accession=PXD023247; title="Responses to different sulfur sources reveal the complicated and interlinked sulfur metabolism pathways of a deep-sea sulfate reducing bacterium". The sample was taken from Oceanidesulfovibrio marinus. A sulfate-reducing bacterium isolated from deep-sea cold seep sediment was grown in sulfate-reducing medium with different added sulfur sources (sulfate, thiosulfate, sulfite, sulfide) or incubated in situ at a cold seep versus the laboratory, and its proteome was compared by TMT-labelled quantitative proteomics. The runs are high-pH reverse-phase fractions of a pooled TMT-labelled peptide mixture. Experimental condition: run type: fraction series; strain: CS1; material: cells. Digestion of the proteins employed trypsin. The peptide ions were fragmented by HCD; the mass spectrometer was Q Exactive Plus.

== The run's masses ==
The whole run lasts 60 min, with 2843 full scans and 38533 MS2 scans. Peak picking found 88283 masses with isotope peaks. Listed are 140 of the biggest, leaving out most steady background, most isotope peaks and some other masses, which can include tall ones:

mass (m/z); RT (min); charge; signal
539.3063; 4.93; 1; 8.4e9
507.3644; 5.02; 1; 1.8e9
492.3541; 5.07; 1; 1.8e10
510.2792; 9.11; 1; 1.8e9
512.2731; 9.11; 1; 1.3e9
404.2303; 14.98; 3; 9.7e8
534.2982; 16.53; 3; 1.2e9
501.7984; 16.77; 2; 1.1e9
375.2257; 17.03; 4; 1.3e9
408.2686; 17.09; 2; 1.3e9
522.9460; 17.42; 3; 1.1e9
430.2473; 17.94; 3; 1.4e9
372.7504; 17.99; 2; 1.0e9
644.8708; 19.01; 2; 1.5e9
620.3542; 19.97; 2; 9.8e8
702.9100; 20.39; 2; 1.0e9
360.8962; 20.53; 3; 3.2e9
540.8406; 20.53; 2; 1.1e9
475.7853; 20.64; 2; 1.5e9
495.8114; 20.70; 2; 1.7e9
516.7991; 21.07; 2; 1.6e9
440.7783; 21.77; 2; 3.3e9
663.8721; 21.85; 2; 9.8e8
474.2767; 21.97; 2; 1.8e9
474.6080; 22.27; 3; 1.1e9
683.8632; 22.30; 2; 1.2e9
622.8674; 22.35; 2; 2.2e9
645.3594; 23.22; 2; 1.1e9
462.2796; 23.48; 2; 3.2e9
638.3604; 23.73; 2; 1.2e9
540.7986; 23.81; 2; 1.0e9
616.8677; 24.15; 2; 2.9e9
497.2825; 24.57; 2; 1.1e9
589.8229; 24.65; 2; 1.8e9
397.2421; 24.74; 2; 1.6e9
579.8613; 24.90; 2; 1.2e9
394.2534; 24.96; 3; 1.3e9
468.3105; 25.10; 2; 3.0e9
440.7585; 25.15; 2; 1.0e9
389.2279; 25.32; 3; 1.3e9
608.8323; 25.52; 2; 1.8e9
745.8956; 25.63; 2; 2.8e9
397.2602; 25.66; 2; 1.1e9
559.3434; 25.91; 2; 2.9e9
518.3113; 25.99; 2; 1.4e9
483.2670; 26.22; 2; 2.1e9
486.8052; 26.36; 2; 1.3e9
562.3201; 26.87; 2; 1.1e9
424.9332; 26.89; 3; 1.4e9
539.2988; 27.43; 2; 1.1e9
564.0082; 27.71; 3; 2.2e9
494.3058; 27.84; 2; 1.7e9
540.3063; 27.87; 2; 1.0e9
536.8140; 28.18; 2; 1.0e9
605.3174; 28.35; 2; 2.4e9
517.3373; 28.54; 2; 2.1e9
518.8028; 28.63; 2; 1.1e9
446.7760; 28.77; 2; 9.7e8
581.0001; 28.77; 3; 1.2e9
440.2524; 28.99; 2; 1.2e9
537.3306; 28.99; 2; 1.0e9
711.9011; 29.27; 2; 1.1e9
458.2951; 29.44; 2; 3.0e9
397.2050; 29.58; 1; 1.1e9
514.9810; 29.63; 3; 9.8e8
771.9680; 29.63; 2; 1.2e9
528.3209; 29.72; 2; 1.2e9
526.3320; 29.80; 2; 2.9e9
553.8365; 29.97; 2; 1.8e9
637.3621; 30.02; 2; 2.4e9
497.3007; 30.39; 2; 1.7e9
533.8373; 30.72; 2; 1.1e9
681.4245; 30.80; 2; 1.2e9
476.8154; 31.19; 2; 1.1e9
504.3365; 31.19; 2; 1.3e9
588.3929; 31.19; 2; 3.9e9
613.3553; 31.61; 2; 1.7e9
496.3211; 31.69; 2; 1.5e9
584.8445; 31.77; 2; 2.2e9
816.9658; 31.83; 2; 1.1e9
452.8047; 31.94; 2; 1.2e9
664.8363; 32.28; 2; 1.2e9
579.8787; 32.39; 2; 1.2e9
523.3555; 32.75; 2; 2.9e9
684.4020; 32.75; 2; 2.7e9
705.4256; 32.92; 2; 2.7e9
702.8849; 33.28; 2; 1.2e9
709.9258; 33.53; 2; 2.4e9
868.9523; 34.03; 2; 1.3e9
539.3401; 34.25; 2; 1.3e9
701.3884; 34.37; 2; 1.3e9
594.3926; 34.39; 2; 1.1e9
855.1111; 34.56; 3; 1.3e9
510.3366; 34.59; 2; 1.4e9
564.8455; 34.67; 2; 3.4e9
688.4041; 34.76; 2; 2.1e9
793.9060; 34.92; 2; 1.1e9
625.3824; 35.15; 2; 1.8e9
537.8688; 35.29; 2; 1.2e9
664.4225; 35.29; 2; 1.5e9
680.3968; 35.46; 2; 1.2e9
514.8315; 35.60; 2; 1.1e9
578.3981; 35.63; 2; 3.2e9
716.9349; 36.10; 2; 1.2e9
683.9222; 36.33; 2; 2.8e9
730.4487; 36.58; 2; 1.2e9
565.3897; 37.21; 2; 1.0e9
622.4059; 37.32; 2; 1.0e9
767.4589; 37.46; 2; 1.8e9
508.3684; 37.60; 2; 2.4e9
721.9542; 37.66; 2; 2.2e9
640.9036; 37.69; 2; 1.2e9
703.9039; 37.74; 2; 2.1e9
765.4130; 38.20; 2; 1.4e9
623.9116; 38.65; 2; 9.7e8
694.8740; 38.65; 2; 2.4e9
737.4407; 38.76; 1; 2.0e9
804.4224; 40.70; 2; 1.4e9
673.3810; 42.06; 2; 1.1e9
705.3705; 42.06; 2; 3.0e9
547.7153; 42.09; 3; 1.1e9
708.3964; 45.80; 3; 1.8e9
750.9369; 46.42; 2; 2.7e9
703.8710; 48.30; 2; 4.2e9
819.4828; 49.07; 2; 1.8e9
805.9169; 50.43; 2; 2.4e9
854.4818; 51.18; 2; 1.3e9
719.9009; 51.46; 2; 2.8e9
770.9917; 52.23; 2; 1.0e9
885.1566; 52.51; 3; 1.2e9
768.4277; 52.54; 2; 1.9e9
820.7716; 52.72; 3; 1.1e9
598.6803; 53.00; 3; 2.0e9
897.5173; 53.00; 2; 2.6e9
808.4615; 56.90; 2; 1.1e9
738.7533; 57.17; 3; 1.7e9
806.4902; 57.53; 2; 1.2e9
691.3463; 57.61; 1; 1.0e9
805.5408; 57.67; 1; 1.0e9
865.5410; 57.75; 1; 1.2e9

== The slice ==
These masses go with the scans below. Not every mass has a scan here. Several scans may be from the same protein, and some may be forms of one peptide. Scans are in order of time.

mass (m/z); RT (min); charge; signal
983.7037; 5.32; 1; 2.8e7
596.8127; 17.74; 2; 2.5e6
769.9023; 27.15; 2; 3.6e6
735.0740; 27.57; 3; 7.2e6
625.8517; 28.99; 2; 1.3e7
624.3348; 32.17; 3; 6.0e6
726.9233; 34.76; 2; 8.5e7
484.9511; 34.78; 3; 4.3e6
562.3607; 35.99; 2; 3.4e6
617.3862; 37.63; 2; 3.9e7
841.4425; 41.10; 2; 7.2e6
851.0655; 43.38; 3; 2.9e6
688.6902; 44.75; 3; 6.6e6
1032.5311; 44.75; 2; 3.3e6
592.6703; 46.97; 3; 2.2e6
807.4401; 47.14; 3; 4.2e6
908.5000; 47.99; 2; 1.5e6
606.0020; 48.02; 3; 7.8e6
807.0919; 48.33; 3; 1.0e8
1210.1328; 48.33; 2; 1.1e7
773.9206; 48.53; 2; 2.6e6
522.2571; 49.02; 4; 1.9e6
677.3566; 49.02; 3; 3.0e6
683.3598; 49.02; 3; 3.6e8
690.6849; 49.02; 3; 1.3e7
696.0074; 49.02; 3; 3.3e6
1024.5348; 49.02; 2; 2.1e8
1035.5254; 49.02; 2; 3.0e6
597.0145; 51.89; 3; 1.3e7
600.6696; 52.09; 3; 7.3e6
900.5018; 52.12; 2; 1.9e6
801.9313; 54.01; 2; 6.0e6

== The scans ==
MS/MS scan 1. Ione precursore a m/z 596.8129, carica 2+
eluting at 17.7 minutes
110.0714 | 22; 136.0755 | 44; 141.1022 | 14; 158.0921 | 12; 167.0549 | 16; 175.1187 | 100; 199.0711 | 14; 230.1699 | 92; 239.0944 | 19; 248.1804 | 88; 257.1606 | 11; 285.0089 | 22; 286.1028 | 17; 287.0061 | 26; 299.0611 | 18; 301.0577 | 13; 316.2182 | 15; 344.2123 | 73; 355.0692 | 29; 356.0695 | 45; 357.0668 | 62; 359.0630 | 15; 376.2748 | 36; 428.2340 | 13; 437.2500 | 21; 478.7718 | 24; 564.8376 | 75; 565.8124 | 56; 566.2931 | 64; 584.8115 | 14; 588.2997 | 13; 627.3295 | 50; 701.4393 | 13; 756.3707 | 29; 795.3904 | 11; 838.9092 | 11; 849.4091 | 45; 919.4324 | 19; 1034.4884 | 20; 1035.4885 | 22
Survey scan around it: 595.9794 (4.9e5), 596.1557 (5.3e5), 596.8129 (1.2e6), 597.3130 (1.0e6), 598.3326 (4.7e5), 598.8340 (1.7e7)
Assigned peaks: y1 +R at 175.12, y3 +YV at 437.25, y4 +E at 566.29, y7 +PAD at 849.41, b1 +[TMT6plex]-N at 344.21, b4 +PAD at 627.33, b5 +E at 756.37, b6 +Y at 919.43, y1-NH3 at 158.09, y2-NH3 at 257.16, a1 at 316.22, precursor-NH3²⁺ at 588.30, imm. Y at 136.08, tag ion at 230.17
Sequence: [TMT6plex]-NPADEYVR [0.99]

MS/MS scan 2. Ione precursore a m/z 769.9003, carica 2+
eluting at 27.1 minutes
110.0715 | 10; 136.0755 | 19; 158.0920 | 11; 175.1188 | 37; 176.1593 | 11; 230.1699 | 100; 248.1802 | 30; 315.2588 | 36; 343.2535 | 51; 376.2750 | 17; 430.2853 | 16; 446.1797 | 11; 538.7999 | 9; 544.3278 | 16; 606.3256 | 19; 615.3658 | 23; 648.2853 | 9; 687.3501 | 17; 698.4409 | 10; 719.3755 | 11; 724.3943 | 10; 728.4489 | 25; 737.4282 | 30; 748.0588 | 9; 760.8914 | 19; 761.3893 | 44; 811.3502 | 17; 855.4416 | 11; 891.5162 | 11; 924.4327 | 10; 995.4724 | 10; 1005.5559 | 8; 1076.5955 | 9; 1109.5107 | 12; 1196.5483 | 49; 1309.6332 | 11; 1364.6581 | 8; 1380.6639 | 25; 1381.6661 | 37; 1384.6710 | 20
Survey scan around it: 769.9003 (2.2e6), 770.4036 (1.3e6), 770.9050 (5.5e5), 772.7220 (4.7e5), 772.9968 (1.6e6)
Assigned peaks: y1 +R at 175.12, y6 at 648.29, y7 +Y at 811.35, y8 +I at 924.43, y9 +A at 995.47, y10 +N at 1109.51, y11 +S at 1196.55, b1 +[TMT6plex]-I at 343.25, b2 +S at 430.29, b3 +N at 544.33, b4 +A at 615.37, b5 +I at 728.45, b6 +Y at 891.52, b7 +N at 1005.56, b8 +A at 1076.60, y1-NH3 at 158.09, y4-NH3 at 446.18, a1 at 315.26, precursor-H2O²⁺ at 760.89, precursor-NH3²⁺ at 761.39, imm. Y at 136.08, tag ion at 230.17
Sequence: [TMT6plex]-ISNAIYNAC[Carbamidomethyl]GAR [0.99]

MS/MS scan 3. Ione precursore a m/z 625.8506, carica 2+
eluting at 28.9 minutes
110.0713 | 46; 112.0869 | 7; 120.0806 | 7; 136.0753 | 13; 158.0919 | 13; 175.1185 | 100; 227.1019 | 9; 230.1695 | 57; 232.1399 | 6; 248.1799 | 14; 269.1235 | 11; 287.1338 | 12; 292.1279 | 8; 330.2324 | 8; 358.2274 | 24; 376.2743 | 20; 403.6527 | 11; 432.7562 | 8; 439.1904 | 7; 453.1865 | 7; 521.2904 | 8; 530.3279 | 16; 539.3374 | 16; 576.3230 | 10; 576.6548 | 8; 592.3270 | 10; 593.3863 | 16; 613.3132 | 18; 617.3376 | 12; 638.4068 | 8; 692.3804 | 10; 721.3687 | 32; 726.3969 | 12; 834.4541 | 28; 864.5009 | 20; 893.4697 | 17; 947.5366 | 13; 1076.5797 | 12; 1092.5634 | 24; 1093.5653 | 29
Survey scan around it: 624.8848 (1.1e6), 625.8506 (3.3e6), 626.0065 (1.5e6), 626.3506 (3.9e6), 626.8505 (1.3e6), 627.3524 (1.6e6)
Assigned peaks: y1 +R at 175.12, y4 +LIE at 530.33, y7 +YAE at 893.47, b1 +[TMT6plex]-Q at 358.23, b2 +Y at 521.29, b3 +A at 592.33, b4 +E at 721.37, b5 +L at 834.45, b6 +I at 947.54, b7 +E at 1076.58, y1-NH3 at 158.09, y2-NH3 at 287.13, a1 at 330.23, precursor-NH3²⁺ at 617.34, imm. R-NH3 at 112.09, imm. Y at 136.08, tag ion at 230.17
Sequence: [TMT6plex]-QYAELIER [0.99]

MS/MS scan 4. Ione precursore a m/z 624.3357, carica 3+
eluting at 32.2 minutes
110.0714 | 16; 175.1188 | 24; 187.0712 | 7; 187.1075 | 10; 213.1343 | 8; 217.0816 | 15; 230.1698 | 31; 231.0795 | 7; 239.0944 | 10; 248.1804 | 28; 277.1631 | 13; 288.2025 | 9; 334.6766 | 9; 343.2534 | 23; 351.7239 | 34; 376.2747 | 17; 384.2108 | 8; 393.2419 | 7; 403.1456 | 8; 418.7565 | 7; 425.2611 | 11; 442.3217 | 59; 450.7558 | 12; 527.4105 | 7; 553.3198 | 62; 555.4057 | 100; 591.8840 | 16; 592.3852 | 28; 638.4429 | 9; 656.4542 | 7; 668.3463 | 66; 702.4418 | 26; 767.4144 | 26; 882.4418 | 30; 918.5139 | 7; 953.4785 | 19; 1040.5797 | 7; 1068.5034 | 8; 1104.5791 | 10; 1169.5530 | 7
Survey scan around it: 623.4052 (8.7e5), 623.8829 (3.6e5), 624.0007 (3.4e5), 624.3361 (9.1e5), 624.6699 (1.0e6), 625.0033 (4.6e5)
Assigned peaks: y1 +R at 175.12, y2 +I at 288.20, y3 +H at 425.26, y3²⁺ at 213.13, y5 +GA at 553.32, y5²⁺ at 277.16, y6 +D at 668.35, y6²⁺ at 334.68, y7 +V at 767.41, y7²⁺ at 384.21, y8 +D at 882.44, y9 +A at 953.48, y10 +D at 1068.50, y11 +T at 1169.55, b1 +[TMT6plex]-I at 343.25, b2 +V at 442.32, b3 +I at 555.41, b4 +M[Oxidation] at 702.44, b6 +TD at 918.51, b8 +AD at 1104.58, b4-CH4SO at 638.44, b8-CH4SO at 1040.58, a3 at 527.41, internal DA at 187.07, internal TD at 217.08, internal TDAD at 403.15, imm. H at 110.07, tag ion at 230.17
Sequence: [TMT6plex]-IVIM[Oxidation]TDADVDGAHIR [0.99]

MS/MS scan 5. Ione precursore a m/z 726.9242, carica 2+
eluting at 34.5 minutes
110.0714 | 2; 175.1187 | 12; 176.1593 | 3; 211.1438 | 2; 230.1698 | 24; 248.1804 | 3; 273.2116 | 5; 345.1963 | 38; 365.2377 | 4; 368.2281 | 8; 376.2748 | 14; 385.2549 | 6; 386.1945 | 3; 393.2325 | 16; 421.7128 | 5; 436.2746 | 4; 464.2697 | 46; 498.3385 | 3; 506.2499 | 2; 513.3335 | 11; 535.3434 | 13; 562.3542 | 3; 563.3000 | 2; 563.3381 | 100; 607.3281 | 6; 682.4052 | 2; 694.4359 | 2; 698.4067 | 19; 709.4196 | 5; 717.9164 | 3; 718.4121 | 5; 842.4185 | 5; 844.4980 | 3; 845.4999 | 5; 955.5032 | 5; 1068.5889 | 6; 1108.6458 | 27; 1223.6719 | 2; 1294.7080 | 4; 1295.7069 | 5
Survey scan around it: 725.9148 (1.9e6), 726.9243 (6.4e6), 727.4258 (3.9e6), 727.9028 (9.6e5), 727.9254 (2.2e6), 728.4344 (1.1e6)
Assigned peaks: y1 +R at 175.12, y3 +PL at 385.25, y4 +L at 498.34, y10 at 1108.65, b1 +[TMT6plex]-D at 345.20, b6 at 842.42, b7 +I at 955.50, b8 +L at 1068.59, y3-NH3 at 368.23, precursor-H2O²⁺ at 717.92, precursor-NH3²⁺ at 718.41, tag ion at 230.17
Sequence: [TMT6plex]-DPSNQAILPLR [0.99]

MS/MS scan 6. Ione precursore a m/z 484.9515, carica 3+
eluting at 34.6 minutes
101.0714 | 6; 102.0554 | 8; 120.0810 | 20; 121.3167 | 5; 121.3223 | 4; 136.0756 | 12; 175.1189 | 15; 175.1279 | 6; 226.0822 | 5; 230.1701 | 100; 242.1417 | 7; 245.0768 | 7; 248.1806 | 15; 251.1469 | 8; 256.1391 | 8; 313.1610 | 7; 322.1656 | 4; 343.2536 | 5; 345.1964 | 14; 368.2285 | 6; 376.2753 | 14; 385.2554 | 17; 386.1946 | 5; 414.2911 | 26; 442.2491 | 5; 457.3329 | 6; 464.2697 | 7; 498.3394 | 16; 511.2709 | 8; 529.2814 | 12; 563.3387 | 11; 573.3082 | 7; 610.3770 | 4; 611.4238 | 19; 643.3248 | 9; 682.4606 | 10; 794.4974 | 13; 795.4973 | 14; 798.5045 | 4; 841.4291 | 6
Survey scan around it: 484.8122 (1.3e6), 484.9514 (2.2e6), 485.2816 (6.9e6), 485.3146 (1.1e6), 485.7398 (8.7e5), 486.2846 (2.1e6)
Same neutral mass as scan 5, in a different charge state and at about the same time. Shared peaks include scan 5's b1, y1, y3 and y4.
Assigned peaks: y1 +R at 175.12, y3 +PL at 385.26, y4 +L at 498.34, y5 +I at 611.42, y6 +A at 682.46, b1 +[TMT6plex]-D at 345.20, b2 +P at 442.25, b3 +S at 529.28, b4 +N at 643.32, y3-NH3 at 368.23, b3-H2O at 511.27, imm. Q at 101.07, tag ion at 230.17
Sequence: [TMT6plex]-DPSNQAILPLR [0.99]

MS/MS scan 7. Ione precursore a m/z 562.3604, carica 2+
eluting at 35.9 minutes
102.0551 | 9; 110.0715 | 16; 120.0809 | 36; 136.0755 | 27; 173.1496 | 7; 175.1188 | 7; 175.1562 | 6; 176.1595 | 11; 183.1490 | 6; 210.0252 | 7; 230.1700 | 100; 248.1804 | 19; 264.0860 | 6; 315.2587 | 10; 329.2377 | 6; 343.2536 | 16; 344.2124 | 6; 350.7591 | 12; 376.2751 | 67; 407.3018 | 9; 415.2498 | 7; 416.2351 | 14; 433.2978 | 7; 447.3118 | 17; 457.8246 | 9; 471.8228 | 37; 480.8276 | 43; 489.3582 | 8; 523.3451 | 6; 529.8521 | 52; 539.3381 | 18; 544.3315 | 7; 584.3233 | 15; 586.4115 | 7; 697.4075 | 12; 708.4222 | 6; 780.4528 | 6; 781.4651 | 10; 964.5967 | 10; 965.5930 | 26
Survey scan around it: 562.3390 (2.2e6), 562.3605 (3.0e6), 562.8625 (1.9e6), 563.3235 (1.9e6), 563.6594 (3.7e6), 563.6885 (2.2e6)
Assigned peaks: no assignments
Sequence: no reliable match

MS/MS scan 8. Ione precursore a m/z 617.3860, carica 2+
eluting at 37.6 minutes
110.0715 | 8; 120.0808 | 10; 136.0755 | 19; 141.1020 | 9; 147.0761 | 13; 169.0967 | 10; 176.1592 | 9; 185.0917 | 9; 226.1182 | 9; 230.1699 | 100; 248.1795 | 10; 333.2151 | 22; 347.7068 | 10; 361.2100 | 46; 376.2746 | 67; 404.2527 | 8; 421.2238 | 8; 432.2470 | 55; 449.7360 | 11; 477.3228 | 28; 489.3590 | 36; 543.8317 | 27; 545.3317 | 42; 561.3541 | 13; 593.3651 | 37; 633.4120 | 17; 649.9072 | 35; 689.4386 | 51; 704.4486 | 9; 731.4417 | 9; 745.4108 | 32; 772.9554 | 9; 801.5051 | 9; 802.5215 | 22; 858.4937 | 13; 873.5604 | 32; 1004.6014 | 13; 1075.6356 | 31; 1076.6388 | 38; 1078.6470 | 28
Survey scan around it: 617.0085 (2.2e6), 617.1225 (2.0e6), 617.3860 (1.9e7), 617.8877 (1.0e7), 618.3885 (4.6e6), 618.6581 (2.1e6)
Assigned peaks: y1 +K[TMT6plex] at 376.27, y2 +I at 489.36, y4 +AE at 689.44, y5 +I at 802.52, y6 +A at 873.56, b1 +[TMT6plex]-M at 361.21, b2 +A at 432.25, b3 +I at 545.33, b5 +AE at 745.41, b6 +I at 858.49, a1 at 333.22, a2 at 404.25, tag ion at 230.17
Sequence: [TMT6plex]-MAIAEIK[TMT6plex] [0.95]

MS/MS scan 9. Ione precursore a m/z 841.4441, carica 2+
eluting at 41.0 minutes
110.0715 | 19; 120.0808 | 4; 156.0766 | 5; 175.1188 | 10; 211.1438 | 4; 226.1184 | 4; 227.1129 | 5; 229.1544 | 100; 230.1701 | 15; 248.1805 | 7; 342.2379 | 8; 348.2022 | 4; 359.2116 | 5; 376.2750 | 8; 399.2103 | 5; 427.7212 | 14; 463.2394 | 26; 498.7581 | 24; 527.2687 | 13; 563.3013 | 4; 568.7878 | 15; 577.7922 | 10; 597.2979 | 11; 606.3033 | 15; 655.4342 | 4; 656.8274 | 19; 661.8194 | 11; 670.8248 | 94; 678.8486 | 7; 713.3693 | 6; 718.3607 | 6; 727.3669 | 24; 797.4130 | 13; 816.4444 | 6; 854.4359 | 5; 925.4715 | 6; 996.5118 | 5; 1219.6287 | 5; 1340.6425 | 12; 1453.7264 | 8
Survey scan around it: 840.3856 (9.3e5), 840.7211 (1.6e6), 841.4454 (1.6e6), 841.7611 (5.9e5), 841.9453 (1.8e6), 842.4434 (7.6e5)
Assigned peaks: y2 +PL at 229.15, y3 +L at 342.24, b1 +[TMT6plex]-E at 359.21, b3 +FG at 563.30, b5 +PH at 797.41, b6 +G at 854.44, b7 +A at 925.47, b7²⁺ at 463.24, b8 +A at 996.51, b8²⁺ at 498.76, b9²⁺ +G at 527.27, b10²⁺ +T at 577.79, b11²⁺ +G at 606.30, b12 +E at 1340.64, b12²⁺ at 670.82, b13 +L at 1453.73, b13²⁺ at 727.37, y2-H2O at 211.14, b10-H2O²⁺ at 568.79, b11-H2O²⁺ at 597.30, b12-H2O²⁺ at 661.82, b13-H2O²⁺ at 718.36, imm. H at 110.07, imm. F at 120.08, tag ion at 230.17
Sequence: [TMT6plex]-EFGPHGAAGTGELPL [0.99]

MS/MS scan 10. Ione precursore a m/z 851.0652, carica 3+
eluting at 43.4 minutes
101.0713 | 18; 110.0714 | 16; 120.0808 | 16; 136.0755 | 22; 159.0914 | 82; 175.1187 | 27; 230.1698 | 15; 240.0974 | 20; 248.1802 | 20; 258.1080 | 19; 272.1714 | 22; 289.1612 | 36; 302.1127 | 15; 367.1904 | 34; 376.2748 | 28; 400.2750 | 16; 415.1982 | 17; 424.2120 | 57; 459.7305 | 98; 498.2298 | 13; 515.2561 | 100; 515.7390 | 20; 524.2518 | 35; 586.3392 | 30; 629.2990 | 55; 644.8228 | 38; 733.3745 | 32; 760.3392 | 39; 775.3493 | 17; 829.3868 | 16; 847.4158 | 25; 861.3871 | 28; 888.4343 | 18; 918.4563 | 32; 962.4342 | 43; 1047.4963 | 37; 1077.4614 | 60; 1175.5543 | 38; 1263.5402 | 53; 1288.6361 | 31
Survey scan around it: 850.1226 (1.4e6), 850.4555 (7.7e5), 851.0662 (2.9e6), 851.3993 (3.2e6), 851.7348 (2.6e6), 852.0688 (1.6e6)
Assigned peaks: y1 +R at 175.12, y2 +N at 289.16, y4 +PE at 515.26, y5 +N at 629.30, y6 +M at 760.34, y7 +T at 861.39, y8 +T at 962.43, y9 +D at 1077.46, y10 +W at 1263.54, b2 +[TMT6plex]-GL at 400.28, b4 +GE at 586.34, b5 +M[Oxidation] at 733.37, b6 +N at 847.42, b7 +A at 918.46, b8 +E at 1047.50, b9 +Q at 1175.55, b10 +L at 1288.64, y4-NH3 at 498.23, internal EQ-H2O at 240.10, internal EQ at 258.11, internal WD at 302.11, internal LWD at 415.20, imm. Q at 101.07, imm. W at 159.09, tag ion at 230.17
Sequence: [TMT6plex]-GLGEM[Oxidation]NAEQLWDTTMNPENR [0.99]

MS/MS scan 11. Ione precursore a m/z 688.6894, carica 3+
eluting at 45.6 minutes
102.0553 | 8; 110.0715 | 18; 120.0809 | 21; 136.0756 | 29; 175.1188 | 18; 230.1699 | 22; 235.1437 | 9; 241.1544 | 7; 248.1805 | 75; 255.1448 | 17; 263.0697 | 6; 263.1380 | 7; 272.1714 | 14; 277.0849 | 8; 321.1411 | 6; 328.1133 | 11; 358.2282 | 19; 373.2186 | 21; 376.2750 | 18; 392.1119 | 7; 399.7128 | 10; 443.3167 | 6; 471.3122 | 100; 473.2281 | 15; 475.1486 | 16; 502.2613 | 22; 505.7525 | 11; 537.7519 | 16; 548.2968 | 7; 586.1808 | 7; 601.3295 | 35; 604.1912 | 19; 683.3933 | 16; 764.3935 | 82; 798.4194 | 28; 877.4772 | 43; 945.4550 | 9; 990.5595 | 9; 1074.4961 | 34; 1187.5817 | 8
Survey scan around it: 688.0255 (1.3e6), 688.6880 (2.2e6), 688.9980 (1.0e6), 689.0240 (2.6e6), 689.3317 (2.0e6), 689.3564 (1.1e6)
Assigned peaks: y1 +R at 175.12, y2 +P at 272.17, y3 +T at 373.22, y4 +E at 502.26, y5 +V at 601.33, y6 +Y at 764.39, y7 +I at 877.48, y8 +L at 990.56, b1 +[TMT6plex]-Q at 358.23, b2 +I at 471.31, b4 +PD at 683.39, b5 +D at 798.42, b6 +M[Oxidation] at 945.46, b7 +E at 1074.50, b8 +L at 1187.58, y2-NH3 at 255.14, a2 at 443.32, internal YV-CO at 235.14, internal DM[Oxidation] at 263.07, internal YV at 263.14, internal M[Oxidation]E at 277.08, internal PDD at 328.11, internal DM[Oxidation]E at 392.11, internal PDDM[Oxidation] at 475.15, internal PDDM[Oxidation]E at 604.19, imm. E at 102.06, imm. Y at 136.08, tag ion at 230.17
Sequence: [TMT6plex]-QIPDDM[Oxidation]ELIYVETPR [0.99]

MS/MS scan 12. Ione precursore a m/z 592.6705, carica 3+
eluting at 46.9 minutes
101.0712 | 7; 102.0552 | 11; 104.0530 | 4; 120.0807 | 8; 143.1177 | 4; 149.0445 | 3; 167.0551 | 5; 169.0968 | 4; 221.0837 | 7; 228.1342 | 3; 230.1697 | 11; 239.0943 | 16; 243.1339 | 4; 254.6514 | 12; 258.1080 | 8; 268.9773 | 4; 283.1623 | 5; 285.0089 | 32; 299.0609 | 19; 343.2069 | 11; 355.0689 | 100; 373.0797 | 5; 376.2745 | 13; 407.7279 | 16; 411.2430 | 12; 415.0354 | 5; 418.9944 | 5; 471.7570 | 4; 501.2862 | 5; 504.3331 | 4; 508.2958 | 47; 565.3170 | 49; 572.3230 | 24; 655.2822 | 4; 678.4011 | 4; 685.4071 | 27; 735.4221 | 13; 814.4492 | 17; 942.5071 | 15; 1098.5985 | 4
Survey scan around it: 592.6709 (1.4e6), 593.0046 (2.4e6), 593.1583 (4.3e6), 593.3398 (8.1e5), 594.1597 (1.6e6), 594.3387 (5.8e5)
Assigned peaks: b3 +[TMT6plex]-AAE at 501.29, b4 +A at 572.32, b5 +L at 685.41, b6 +E at 814.45, b7 +Q at 942.51, b9 +VG at 1098.60, imm. Q at 101.07, imm. E at 102.06, tag ion at 230.17
Sequence: [TMT6plex]-AAEALEQVGLGPYAR with an M+2 precursor [0.65]

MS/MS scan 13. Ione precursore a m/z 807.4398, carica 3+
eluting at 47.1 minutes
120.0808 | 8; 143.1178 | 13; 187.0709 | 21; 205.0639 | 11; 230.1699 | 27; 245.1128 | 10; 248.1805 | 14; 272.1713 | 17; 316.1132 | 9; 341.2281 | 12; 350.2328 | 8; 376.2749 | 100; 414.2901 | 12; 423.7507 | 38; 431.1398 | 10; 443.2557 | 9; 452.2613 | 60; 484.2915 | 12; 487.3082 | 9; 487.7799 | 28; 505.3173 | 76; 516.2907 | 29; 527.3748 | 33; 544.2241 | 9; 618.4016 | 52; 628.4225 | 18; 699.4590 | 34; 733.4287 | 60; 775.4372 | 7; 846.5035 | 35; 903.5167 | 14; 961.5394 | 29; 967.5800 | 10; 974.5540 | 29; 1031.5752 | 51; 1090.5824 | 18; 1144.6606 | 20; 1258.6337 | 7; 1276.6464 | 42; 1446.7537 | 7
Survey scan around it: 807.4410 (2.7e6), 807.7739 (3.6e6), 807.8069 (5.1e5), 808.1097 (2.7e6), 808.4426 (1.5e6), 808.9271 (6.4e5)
Assigned peaks: y1 +K[TMT6plex] at 376.27, y2 +E at 505.32, y3 +L at 618.40, y4 +D at 733.43, y6 +DL at 961.54, y7 +E at 1090.58, y9 +GE at 1276.65, y11 +GI at 1446.75, b2 +[TMT6plex]-AL at 414.29, b3 +I at 527.37, b4 +T at 628.42, b5 +A at 699.46, b7 +M[Oxidation]G at 903.52, b8 +A at 974.55, b9 +G at 1031.58, b10 +I at 1144.66, y2-H2O at 487.31, y9-H2O at 1258.63, b9-CH4SO at 967.58, internal GE at 187.07, internal M[Oxidation]G at 205.06, internal GEE at 316.11, internal GEED at 431.14, tag ion at 230.17
Sequence: [TMT6plex]-ALITAM[Oxidation]GAGIGEEDLDLEK[TMT6plex] [0.99]

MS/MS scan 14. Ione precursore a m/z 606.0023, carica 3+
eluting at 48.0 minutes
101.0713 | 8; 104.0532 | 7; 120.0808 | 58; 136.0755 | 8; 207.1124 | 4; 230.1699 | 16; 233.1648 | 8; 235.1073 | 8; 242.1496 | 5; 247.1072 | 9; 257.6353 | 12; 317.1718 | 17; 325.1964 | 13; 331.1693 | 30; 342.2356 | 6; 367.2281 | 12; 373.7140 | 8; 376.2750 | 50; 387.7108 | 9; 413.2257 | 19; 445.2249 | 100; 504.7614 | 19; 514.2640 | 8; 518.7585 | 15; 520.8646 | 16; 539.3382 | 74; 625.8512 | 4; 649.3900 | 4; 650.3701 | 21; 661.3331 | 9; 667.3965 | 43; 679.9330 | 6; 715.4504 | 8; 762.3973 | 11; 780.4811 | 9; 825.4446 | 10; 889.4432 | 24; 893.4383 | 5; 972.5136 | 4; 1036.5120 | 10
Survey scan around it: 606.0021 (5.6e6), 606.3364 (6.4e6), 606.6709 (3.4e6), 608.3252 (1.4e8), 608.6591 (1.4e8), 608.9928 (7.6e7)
Assigned peaks: y1 +K[TMT6plex] at 376.28, y2 +Y at 539.34, y3 +Q at 667.40, y4 +L at 780.48, b1 +[TMT6plex]-H at 367.23, b2 +M[Oxidation] at 514.26, b2²⁺ at 257.64, b3 +F at 661.33, b3²⁺ at 331.17, b4²⁺ +L at 387.71, b5 +D at 889.44, b5²⁺ at 445.22, b6 +F at 1036.51, b6²⁺ at 518.76, y3-H2O at 649.39, y3-NH3 at 650.37, b5-CH4SO at 825.44, b6-CH4SO at 972.51, internal LQ at 242.15, imm. Q at 101.07, imm. M at 104.05, imm. F at 120.08, imm. Y at 136.08, tag ion at 230.17
Sequence: [TMT6plex]-HM[Oxidation]FLDFLQYK[TMT6plex] [0.99]

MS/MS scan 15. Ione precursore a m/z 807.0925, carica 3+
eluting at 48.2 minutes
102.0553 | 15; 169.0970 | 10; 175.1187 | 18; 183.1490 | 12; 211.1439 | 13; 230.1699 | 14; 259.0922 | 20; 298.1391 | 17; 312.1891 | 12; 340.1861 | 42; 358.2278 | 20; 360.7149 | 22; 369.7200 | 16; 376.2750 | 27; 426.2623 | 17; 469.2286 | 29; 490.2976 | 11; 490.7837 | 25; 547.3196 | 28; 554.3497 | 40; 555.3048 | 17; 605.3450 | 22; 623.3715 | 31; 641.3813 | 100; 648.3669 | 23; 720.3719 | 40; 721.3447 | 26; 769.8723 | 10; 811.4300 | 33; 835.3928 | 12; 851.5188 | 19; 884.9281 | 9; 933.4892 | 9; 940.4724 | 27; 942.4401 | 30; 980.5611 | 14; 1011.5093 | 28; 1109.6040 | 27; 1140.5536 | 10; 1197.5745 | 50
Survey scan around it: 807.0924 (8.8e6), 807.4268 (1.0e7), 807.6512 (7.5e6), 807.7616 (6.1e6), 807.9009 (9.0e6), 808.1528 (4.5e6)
Assigned peaks: y1 +R at 175.12, y4 +TTI at 490.30, y5 +G at 547.32, y6 +T at 648.37, y7 +Y at 811.43, y8 +E at 940.47, y9 +A at 1011.51, y10 +E at 1140.55, y11 +G at 1197.57, b2 +[TMT6plex]-GA at 358.23, b4 +PV at 554.35, b5 +S at 641.38, b7 +PL at 851.52, b8 +E at 980.56, b9 +E at 1109.60, b5-H2O at 623.37, internal AP at 169.10, internal PL-CO at 183.15, internal PL at 211.14, internal EE at 259.09, internal PLE at 340.19, internal PLEE at 469.23, imm. E at 102.06, tag ion at 230.17
Sequence: [TMT6plex]-GAPVSPLEELGEAEYTGTTIR [0.99]

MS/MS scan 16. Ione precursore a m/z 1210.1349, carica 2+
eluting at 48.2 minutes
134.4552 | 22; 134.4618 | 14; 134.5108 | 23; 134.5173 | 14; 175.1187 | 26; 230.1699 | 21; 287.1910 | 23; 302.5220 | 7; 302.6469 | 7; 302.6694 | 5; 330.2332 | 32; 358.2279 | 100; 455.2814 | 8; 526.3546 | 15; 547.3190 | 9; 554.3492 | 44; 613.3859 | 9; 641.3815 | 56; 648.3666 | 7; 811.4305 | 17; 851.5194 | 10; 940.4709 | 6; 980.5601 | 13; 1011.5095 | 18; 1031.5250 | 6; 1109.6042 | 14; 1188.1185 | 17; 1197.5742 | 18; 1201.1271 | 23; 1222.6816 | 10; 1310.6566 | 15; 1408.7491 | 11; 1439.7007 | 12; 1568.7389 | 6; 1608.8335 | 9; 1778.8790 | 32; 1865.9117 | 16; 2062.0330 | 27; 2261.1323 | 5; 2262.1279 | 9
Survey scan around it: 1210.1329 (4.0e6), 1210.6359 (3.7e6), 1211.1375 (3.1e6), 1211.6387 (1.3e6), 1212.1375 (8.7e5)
The same neutral mass as scan 15, in a different charge state and at about the same time. The peaks in common include scan 15's b9, y1, y5, y6, y7, y8, y9 and y11.
Assigned peaks: y1 +R at 175.12, y5 at 547.32, y6 +T at 648.37, y7 +Y at 811.43, y8 +E at 940.47, y9 +A at 1011.51, y11 +GE at 1197.57, y12 +L at 1310.66, y13 +E at 1439.70, y14 +E at 1568.74, y16 +PL at 1778.88, y17 +S at 1865.91, y19 +PV at 2062.03, y19²⁺ at 1031.53, b1 +[TMT6plex]-G at 287.19, b2 +A at 358.23, b3 +P at 455.28, b4 +V at 554.35, b5 +S at 641.38, b7 +PL at 851.52, b8 +E at 980.56, b9 +E at 1109.60, b10 +L at 1222.68, b12 +GE at 1408.75, b14 +AE at 1608.83, a2 at 330.23, a4 at 526.35, a5 at 613.39, precursor-H2O²⁺ at 1201.13, tag ion at 230.17
Sequence: [TMT6plex]-GAPVSPLEELGEAEYTGTTIR [0.99]

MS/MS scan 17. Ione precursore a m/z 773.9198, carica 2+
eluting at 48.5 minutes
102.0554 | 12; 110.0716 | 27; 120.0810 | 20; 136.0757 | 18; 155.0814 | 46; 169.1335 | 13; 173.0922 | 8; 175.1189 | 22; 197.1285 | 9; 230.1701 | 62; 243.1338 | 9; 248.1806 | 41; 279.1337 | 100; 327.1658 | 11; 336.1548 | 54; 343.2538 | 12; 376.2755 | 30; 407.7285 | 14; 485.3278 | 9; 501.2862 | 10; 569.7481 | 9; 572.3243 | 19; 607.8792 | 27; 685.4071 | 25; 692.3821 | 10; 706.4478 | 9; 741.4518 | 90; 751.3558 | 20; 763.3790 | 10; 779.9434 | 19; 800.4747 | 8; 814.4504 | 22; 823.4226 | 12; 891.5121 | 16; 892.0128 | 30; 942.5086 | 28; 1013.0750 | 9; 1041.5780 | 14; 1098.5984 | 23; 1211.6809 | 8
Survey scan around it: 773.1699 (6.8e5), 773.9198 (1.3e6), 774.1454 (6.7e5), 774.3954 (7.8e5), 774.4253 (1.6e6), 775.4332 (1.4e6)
Assigned peaks: y2 +PY at 279.13, y3 +G at 336.15, b3 +[TMT6plex]-AAE at 501.29, b4 +A at 572.32, b5 +L at 685.41, b6 +E at 814.45, b7 +Q at 942.51, b8 +V at 1041.58, b9 +G at 1098.60, b10 +L at 1211.68, imm. E at 102.06, imm. Y at 136.08, tag ion at 230.17
Sequence: [TMT6plex]-AAEALEQVGLGPY [0.99]

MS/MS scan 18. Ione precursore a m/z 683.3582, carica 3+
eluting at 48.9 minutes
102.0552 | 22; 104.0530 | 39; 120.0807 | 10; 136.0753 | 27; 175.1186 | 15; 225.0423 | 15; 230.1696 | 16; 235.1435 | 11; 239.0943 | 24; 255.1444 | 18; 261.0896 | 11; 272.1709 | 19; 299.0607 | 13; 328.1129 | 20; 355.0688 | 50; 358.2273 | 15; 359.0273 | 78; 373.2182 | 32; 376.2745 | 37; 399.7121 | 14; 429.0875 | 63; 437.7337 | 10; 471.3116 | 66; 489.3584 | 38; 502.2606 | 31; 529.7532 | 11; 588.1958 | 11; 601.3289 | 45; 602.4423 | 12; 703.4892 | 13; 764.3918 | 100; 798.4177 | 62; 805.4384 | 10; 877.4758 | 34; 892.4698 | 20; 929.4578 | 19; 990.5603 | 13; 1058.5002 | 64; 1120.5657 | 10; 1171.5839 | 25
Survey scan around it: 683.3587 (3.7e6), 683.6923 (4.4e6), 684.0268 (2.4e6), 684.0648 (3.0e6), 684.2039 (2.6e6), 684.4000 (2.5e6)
Relative to scan 11, this peptide measures about 15.99 Da lighter. Shared peaks include that scan's y1, y2, y3, y4, y5, y6, y7 and y8. Shifted by that mass: scan 11's b6 to 929.46, b7 to 1058.50, b8 to 1171.58.
Assigned peaks: y1 +R at 175.12, y2 +P at 272.17, y3 +T at 373.22, y4 +E at 502.26, y5 +V at 601.33, y6 +Y at 764.39, y7 +I at 877.48, y8 +L at 990.56, b1 +[TMT6plex]-Q at 358.23, b2 +I at 471.31, b5 +PDD at 798.42, b6 +M at 929.46, b7 +E at 1058.50, b8 +L at 1171.58, y2-NH3 at 255.14, internal ME at 261.09, internal PDD at 328.11, internal PDDME at 588.20, imm. E at 102.06, imm. M at 104.05, imm. Y at 136.08, tag ion at 230.17
Sequence: [TMT6plex]-QIPDDMELIYVETPR [0.99]

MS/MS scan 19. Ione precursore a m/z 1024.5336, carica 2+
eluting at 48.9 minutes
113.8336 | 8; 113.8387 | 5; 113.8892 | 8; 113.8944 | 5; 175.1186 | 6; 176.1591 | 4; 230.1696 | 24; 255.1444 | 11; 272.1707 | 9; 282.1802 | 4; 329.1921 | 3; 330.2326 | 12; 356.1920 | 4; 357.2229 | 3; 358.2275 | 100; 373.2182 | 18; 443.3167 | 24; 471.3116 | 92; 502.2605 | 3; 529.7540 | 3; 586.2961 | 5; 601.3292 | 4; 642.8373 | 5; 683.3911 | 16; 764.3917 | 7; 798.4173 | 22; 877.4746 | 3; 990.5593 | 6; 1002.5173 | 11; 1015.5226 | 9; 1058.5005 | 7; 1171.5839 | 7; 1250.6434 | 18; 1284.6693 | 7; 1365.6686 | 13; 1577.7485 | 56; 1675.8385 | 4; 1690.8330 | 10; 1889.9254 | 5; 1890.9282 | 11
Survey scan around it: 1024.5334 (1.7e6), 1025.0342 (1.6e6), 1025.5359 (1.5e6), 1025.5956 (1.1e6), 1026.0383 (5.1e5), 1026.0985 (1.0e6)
Same neutral mass as scan 18, in a different charge state and at about the same time. Shared peaks include scan 18's y1, y2, y3, y4, y5, y6, y7 and y8.
Assigned peaks: y1 +R at 175.12, y2 +P at 272.17, y3 +T at 373.22, y4 +E at 502.26, y5 +V at 601.33, y6 +Y at 764.39, y7 +I at 877.47, y8 +L at 990.56, y10 +ME at 1250.64, y11 +D at 1365.67, y13 +PD at 1577.75, y14 +I at 1690.83, b1 +[TMT6plex]-Q at 358.23, b2 +I at 471.31, b4 +PD at 683.39, b5 +D at 798.42, b7 +ME at 1058.50, b8 +L at 1171.58, b9 +I at 1284.67, b12 +YVE at 1675.84, y2-NH3 at 255.14, y3-NH3 at 356.19, a1 at 330.23, a2 at 443.32, precursor-H2O²⁺ at 1015.52, tag ion at 230.17
Sequence: [TMT6plex]-QIPDDMELIYVETPR [0.99]

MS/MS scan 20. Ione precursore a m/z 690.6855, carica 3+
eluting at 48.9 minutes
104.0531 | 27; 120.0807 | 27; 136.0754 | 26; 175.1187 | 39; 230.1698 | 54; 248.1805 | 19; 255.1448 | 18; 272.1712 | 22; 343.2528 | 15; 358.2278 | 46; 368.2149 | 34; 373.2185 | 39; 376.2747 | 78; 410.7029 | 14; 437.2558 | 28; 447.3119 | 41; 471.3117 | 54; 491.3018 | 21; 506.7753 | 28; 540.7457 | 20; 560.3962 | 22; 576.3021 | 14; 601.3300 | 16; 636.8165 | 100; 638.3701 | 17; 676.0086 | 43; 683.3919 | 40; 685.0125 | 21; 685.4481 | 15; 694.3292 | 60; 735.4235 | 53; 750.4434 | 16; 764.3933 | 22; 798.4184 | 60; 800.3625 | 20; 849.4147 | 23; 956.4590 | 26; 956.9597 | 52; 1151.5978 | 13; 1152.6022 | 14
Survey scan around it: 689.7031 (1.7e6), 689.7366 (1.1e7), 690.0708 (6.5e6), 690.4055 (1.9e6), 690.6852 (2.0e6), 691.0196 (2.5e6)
Relative to scan 18, the neutral mass is about 21.98 Da heavier. Shared peaks include scan 18's b1, b2, b5, y1, y2, y3, y5 and y6.
Assigned peaks: y1 +R at 175.12, y2 +P at 272.17, y3 +T at 373.22, y5 +VE at 601.33, y6 +Y at 764.39, y10²⁺ at 636.82, y11²⁺ +D at 694.33, y13²⁺ +PD at 800.36, b1 +[TMT6plex]-Q at 358.23, b2 +I at 471.31, b4 +PD at 683.39, b5 +D at 798.42, y2-NH3 at 255.14, precursor-NH3³⁺ at 685.01, imm. M at 104.05, imm. Y at 136.08, tag ion at 230.17
Sequence: [TMT6plex]-QIPDDMELIYVETPR with a sodium ion in place of a proton (+21.982 Da); the site is not settled [0.90]

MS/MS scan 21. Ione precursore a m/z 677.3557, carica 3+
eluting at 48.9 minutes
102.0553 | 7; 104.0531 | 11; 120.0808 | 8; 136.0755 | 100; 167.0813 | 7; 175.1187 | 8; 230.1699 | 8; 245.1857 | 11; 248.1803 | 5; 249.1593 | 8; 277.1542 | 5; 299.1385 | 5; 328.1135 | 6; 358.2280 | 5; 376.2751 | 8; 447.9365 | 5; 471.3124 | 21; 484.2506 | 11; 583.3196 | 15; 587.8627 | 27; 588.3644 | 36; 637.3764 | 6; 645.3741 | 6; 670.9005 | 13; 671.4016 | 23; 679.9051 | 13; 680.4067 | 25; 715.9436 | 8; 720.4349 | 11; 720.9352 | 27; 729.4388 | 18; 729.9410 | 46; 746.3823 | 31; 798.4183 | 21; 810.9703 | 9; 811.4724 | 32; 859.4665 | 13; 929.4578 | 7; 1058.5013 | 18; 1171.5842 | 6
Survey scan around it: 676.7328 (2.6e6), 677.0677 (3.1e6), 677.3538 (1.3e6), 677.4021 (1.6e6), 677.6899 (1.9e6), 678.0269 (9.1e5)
Relative to scan 19, this peptide measures about 18.01 Da lighter. Shared peaks include that scan's b1, b2, b5, b7, b8 and y1. Shifted by that mass: scan 19's y4 to 484.25, y5 to 583.32, y6 to 746.38, y7 to 859.47.
Assigned peaks: y1 +R at 175.12, y4 +ET[Dehydrated]P at 484.25, y5 +V at 583.32, y6 +Y at 746.38, y7 +I at 859.47, b1 +[TMT6plex]-Q at 358.23, b2 +I at 471.31, b5 +PDD at 798.42, b6 +M at 929.46, b7 +E at 1058.50, b8 +L at 1171.58, internal IY-CO at 249.16, internal IY at 277.15, internal PDD at 328.11, imm. E at 102.06, imm. M at 104.05, imm. Y at 136.08, tag ion at 230.17
Sequence: [TMT6plex]-QIPDDMELIYVET[Dehydrated]PR [0.65]; alternatively [TMT6plex]-QIPDDMELIYVE[Dehydrated]TPR [0.20]
The site of the modification is ambiguous.

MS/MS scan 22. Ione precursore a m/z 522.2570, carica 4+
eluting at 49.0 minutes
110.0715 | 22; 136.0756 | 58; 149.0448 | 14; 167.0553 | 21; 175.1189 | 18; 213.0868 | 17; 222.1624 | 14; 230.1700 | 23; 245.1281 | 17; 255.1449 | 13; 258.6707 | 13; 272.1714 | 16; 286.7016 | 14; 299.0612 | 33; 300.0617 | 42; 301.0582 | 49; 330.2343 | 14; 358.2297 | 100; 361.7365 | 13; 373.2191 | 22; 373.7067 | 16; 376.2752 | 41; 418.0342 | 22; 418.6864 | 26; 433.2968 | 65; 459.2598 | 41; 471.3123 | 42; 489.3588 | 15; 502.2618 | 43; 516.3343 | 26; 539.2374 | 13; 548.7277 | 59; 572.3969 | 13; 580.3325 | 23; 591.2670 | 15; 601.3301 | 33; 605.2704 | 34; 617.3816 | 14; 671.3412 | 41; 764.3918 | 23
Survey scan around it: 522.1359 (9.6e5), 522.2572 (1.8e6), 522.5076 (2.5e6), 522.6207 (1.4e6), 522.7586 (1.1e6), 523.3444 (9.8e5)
Against scan 18, this peptide measures about 37.95 Da heavier. Shared peaks include scan 18's b1, b2, y1, y2, y3, y4, y5 and y6.
Assigned peaks: y1 +R at 175.12, y2 +P at 272.17, y3 +T at 373.22, y4 +E at 502.26, y5 +V at 601.33, y6 +Y at 764.39, b1 +[TMT6plex]-Q at 358.23, b2 +I at 471.31, y2-NH3 at 255.14, a1 at 330.23, imm. Y at 136.08, tag ion at 230.17
Sequence: [TMT6plex]-QIPDDMELIYVETPR with a calcium ion in place of two protons (+37.947 Da) (unlocalised) [0.90]

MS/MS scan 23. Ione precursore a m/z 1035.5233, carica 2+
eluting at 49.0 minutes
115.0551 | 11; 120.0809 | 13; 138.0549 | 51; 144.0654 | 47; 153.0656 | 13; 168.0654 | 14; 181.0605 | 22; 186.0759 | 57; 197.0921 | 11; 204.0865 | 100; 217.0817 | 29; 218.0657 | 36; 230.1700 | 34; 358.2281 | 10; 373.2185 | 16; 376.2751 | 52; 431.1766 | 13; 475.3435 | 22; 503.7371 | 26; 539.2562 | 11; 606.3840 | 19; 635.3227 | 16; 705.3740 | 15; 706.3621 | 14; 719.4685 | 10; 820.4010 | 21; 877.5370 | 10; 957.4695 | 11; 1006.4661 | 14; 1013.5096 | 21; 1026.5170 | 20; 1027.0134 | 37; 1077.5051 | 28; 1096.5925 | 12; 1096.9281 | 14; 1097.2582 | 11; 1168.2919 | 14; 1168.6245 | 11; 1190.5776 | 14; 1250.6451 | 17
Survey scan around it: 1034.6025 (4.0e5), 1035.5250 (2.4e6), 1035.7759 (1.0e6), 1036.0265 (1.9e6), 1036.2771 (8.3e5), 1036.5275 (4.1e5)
Assigned peaks: y3 +TPR at 373.22, y10 at 1250.65, b1 +[TMT6plex]-Q at 358.23, b4 +IPD[Cation:Na] at 705.37, b5 +D at 820.40, precursor-H2O²⁺ at 1026.52, precursor-NH3²⁺ at 1027.01, tag ion at 230.17
Sequence: [TMT6plex]-QIPDDMELIYVETPR + a sodium ion in place of a proton (+21.982 Da) (site open) [0.40]

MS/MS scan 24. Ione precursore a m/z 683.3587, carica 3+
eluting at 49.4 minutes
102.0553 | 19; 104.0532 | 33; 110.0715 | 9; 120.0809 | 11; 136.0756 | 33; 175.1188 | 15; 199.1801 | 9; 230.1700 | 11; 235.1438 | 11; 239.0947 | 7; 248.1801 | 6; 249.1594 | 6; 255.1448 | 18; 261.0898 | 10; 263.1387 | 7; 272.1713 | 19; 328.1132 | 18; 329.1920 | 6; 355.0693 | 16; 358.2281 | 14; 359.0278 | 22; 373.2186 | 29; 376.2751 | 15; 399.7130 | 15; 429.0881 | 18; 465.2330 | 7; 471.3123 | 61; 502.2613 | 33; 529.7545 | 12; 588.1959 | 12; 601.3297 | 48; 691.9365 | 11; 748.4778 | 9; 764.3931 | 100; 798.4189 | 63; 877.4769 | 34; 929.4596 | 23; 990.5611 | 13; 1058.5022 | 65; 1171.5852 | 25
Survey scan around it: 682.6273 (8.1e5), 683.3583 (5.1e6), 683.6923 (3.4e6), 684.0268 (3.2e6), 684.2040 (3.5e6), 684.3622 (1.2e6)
The same precursor as scan 18. The peaks in common include that scan's y1, y2, y3, y4, y5, y6, y7 and y8.
Assigned peaks: y1 +R at 175.12, y2 +P at 272.17, y3 +T at 373.22, y4 +E at 502.26, y5 +V at 601.33, y6 +Y at 764.39, y7 +I at 877.48, y8 +L at 990.56, b1 +[TMT6plex]-Q at 358.23, b2 +I at 471.31, b5 +PDD at 798.42, b6 +M at 929.46, b7 +E at 1058.50, b8 +L at 1171.59, y2-NH3 at 255.14, internal YV-CO at 235.14, internal ME at 261.09, internal YV at 263.14, internal PDD at 328.11, internal PDDME at 588.20, imm. E at 102.06, imm. M at 104.05, imm. Y at 136.08, tag ion at 230.17
Sequence: [TMT6plex]-QIPDDMELIYVETPR [0.99]

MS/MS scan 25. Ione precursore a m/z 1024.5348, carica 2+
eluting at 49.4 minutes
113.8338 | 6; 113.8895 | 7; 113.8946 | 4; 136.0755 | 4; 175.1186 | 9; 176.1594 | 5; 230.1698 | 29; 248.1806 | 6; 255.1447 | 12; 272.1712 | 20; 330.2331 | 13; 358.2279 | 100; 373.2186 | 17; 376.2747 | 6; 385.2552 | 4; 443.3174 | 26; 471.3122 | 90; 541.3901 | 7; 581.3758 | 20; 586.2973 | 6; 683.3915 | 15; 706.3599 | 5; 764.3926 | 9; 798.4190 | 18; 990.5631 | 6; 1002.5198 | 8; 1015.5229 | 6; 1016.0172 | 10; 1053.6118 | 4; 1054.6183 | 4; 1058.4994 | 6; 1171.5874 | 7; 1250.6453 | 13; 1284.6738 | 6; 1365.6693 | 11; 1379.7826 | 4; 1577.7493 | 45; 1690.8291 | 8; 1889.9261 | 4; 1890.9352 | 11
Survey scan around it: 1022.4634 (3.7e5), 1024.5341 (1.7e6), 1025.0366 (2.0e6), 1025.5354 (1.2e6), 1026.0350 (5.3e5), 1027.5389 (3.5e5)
Same neutral mass as scan 24, in a different charge state and at about the same time. The peaks in common include that scan's b5, b7, b8, y1, y2, y3, y6 and y8.
Assigned peaks: y1 +R at 175.12, y2 +P at 272.17, y3 +T at 373.22, y6 +YVE at 764.39, y8 +LI at 990.56, y10 +ME at 1250.65, y11 +D at 1365.67, y13 +PD at 1577.75, y14 +I at 1690.83, b1 +[TMT6plex]-Q at 358.23, b2 +I at 471.31, b4 +PD at 683.39, b5 +D at 798.42, b7 +ME at 1058.50, b8 +L at 1171.59, b9 +I at 1284.67, y2-NH3 at 255.14, a1 at 330.23, a2 at 443.32, precursor-H2O²⁺ at 1015.52, precursor-NH3²⁺ at 1016.02, imm. Y at 136.08, tag ion at 230.17
Sequence: [TMT6plex]-QIPDDMELIYVETPR [0.99]

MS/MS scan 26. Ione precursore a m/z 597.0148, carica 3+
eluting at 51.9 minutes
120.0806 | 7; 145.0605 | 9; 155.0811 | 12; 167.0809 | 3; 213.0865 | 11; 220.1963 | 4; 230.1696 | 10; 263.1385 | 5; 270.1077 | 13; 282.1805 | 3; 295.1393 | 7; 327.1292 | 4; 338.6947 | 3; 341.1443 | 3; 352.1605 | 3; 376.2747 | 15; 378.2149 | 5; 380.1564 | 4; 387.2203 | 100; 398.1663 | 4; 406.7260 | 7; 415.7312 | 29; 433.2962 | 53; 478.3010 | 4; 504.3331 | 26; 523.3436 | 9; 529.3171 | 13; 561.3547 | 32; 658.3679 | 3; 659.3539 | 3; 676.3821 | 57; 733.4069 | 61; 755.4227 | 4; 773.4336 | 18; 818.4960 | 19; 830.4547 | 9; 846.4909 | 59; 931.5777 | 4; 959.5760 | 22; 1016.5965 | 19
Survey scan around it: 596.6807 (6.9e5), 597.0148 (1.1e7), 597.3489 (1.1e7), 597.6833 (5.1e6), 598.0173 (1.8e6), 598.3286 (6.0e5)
Assigned peaks: no assignments
Sequence: none found

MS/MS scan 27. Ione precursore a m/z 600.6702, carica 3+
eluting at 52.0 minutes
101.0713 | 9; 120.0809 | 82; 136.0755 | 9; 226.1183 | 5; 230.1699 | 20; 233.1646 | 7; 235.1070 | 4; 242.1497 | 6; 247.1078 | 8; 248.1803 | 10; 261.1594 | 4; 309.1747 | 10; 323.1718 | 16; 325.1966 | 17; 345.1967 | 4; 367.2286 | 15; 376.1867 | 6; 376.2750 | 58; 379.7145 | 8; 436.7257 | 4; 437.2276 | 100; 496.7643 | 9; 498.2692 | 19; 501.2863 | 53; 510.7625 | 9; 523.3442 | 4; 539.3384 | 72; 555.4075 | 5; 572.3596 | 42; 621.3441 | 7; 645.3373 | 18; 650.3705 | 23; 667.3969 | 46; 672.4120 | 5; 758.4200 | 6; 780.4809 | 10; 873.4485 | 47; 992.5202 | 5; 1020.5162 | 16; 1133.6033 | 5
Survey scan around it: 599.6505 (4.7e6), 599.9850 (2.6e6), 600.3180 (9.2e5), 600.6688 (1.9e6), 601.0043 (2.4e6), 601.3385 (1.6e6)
Compared with scan 14, the neutral mass is about 16.00 Da lighter. Recurring here: scan 14's b1, y1, y2, y3 and y4. Moved by the same mass, divided by the ion's charge: that scan's b2 to 498.27, b3 to 645.34, b3²⁺ to 323.17, b4²⁺ to 379.71, b5 to 873.45.
Assigned peaks: y1 +K[TMT6plex] at 376.28, y2 +Y at 539.34, y3 +Q at 667.40, y4 +L at 780.48, b1 +[TMT6plex]-H at 367.23, b2 +M at 498.27, b3 +F at 645.34, b3²⁺ at 323.17, b4 +L at 758.42, b4²⁺ at 379.71, b5 +D at 873.45, b5²⁺ at 437.23, b6 +F at 1020.52, b6²⁺ at 510.76, b7 +L at 1133.60, y3-NH3 at 650.37, a6 at 992.52, internal FL-CO at 233.16, internal LQ at 242.15, internal FL at 261.16, internal FLD at 376.19, imm. Q at 101.07, imm. F at 120.08, imm. Y at 136.08, tag ion at 230.17
Sequence: [TMT6plex]-HMFLDFLQYK[TMT6plex] [0.99]

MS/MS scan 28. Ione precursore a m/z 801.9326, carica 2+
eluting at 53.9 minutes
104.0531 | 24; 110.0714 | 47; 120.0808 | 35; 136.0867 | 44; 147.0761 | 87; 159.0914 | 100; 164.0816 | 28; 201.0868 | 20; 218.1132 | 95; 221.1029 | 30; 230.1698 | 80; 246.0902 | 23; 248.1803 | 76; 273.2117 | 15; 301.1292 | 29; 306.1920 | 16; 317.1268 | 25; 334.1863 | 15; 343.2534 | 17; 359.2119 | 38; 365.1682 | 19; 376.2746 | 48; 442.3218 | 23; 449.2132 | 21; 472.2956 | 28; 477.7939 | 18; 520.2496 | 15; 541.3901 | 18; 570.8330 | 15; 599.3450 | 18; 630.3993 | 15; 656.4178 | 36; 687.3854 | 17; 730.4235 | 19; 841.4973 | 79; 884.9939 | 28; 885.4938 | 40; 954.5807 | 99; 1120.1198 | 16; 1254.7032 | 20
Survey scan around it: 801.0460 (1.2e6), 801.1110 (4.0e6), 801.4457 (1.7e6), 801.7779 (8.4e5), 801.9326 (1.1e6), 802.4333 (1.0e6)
Assigned peaks: y1 +Q at 147.08, y2 +A at 218.11, b1 +[TMT6plex]-L at 343.25, b2 +V at 442.32, b3 +V at 541.39, b4 +D at 656.42, b6 +GQ at 841.50, b7 +L at 954.58, b10 +WGG at 1254.70, y2-NH3 at 201.09, internal GGM at 246.09, internal WGG at 301.13, internal GGMA at 317.13, imm. M at 104.05, imm. W at 159.09, tag ion at 230.17
Sequence: [TMT6plex]-LVVDGQLWGGMAQ [0.99]

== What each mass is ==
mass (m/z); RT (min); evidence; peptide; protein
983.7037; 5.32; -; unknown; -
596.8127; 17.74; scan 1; [TMT6plex]-NPADEYVR; proV
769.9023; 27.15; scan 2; [TMT6plex]-ISNAIYNAC[Carbamidomethyl]GAR; 2Fe-2S iron-sulfur cluster binding domain-containing protein (A0ABX6NH41)
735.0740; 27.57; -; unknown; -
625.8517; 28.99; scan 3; [TMT6plex]-QYAELIER; gyrB
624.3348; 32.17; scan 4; [TMT6plex]-IVIM[Oxidation]TDADVDGAHIR; gyrB
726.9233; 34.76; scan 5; [TMT6plex]-DPSNQAILPLR; gyrB
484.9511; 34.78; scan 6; [TMT6plex]-DPSNQAILPLR; gyrB
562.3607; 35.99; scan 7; unknown; -
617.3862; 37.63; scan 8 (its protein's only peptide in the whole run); [TMT6plex]-MAIAEIK[TMT6plex]; Altronate hydrolase (A0A6P1ZDA7) (rests on one peptide)
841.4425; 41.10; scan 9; [TMT6plex]-EFGPHGAAGTGELPL; 2Fe-2S iron-sulfur cluster binding domain-containing protein (A0ABX6NH41)
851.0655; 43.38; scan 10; [TMT6plex]-GLGEM[Oxidation]NAEQLWDTTMNPENR; gyrB
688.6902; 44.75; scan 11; [TMT6plex]-QIPDDM[Oxidation]ELIYVETPR; 2Fe-2S iron-sulfur cluster binding domain-containing protein (A0ABX6NH41)
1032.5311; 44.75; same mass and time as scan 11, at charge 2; [TMT6plex]-QIPDDM[Oxidation]ELIYVETPR; 2Fe-2S iron-sulfur cluster binding domain-containing protein (A0ABX6NH41)
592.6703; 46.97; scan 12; [TMT6plex]-AAEALEQVGLGPYAR with an M+2 precursor (uncertain); proV, if the peptide is right
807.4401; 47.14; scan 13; [TMT6plex]-ALITAM[Oxidation]GAGIGEEDLDLEK[TMT6plex]; gyrB
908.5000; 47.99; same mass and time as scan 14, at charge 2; [TMT6plex]-HM[Oxidation]FLDFLQYK[TMT6plex]; gyrB
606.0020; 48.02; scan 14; [TMT6plex]-HM[Oxidation]FLDFLQYK[TMT6plex]; gyrB
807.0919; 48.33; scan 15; [TMT6plex]-GAPVSPLEELGEAEYTGTTIR; gyrB
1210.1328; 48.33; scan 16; [TMT6plex]-GAPVSPLEELGEAEYTGTTIR; gyrB
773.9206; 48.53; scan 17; [TMT6plex]-AAEALEQVGLGPY; proV
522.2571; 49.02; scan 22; [TMT6plex]-QIPDDMELIYVETPR + a calcium ion in place of two protons (+37.947 Da) (site open); 2Fe-2S iron-sulfur cluster binding domain-containing protein (A0ABX6NH41)
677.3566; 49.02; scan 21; [TMT6plex]-QIPDDMELIYVET[Dehydrated]PR (site uncertain); 2Fe-2S iron-sulfur cluster binding domain-containing protein (A0ABX6NH41)
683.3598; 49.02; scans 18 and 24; [TMT6plex]-QIPDDMELIYVETPR; 2Fe-2S iron-sulfur cluster binding domain-containing protein (A0ABX6NH41)
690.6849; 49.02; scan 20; [TMT6plex]-QIPDDMELIYVETPR and a sodium ion in place of a proton (+21.982 Da), position not fixed by the fragments; 2Fe-2S iron-sulfur cluster binding domain-containing protein (A0ABX6NH41)
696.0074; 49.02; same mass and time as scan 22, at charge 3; [TMT6plex]-QIPDDMELIYVETPR with a calcium ion in place of two protons (+37.947 Da); the site is not settled; 2Fe-2S iron-sulfur cluster binding domain-containing protein (A0ABX6NH41)
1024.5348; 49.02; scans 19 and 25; [TMT6plex]-QIPDDMELIYVETPR; 2Fe-2S iron-sulfur cluster binding domain-containing protein (A0ABX6NH41)
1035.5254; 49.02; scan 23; [TMT6plex]-QIPDDMELIYVETPR, carrying a sodium ion in place of a proton (+21.982 Da) at an undetermined site (only a guess); 2Fe-2S iron-sulfur cluster binding domain-containing protein (A0ABX6NH41), if the peptide is right
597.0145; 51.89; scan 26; unknown; -
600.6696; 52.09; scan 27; [TMT6plex]-HMFLDFLQYK[TMT6plex]; gyrB
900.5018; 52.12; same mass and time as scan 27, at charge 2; [TMT6plex]-HMFLDFLQYK[TMT6plex]; gyrB
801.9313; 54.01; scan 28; [TMT6plex]-LVVDGQLWGGMAQ; 2Fe-2S iron-sulfur cluster binding domain-containing protein (A0ABX6NH41)

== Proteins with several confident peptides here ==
- Scans 1 and 17: 2 peptides of Glycine betaine/L-proline ABC transporter ATP-binding protein ProV (proV, A0ABX6NLA9). These scans cover residues 145-157 and 255-262 of its 406 residues. Scan 12 may belong here too.
- Scans 2, 9, 11, 18, 19, 20, 21, 22, 24, 25 and 28: 4 peptides of 2Fe-2S iron-sulfur cluster binding domain-containing protein (E8L03_11880, A0ABX6NH41). These scans cover residues 802-814, 843-872 and 879-890 of its 907 residues. Scan 23 may belong here too.
- Scans 3, 4, 5, 6, 10, 13, 14, 15, 16 and 27: 7 peptides of DNA gyrase subunit B (gyrB, A0A6P1ZNB8). These scans cover residues 150-170, 437-447, 469-487, 493-507, 517-524, 604-613 and 736-755 of its 799 residues.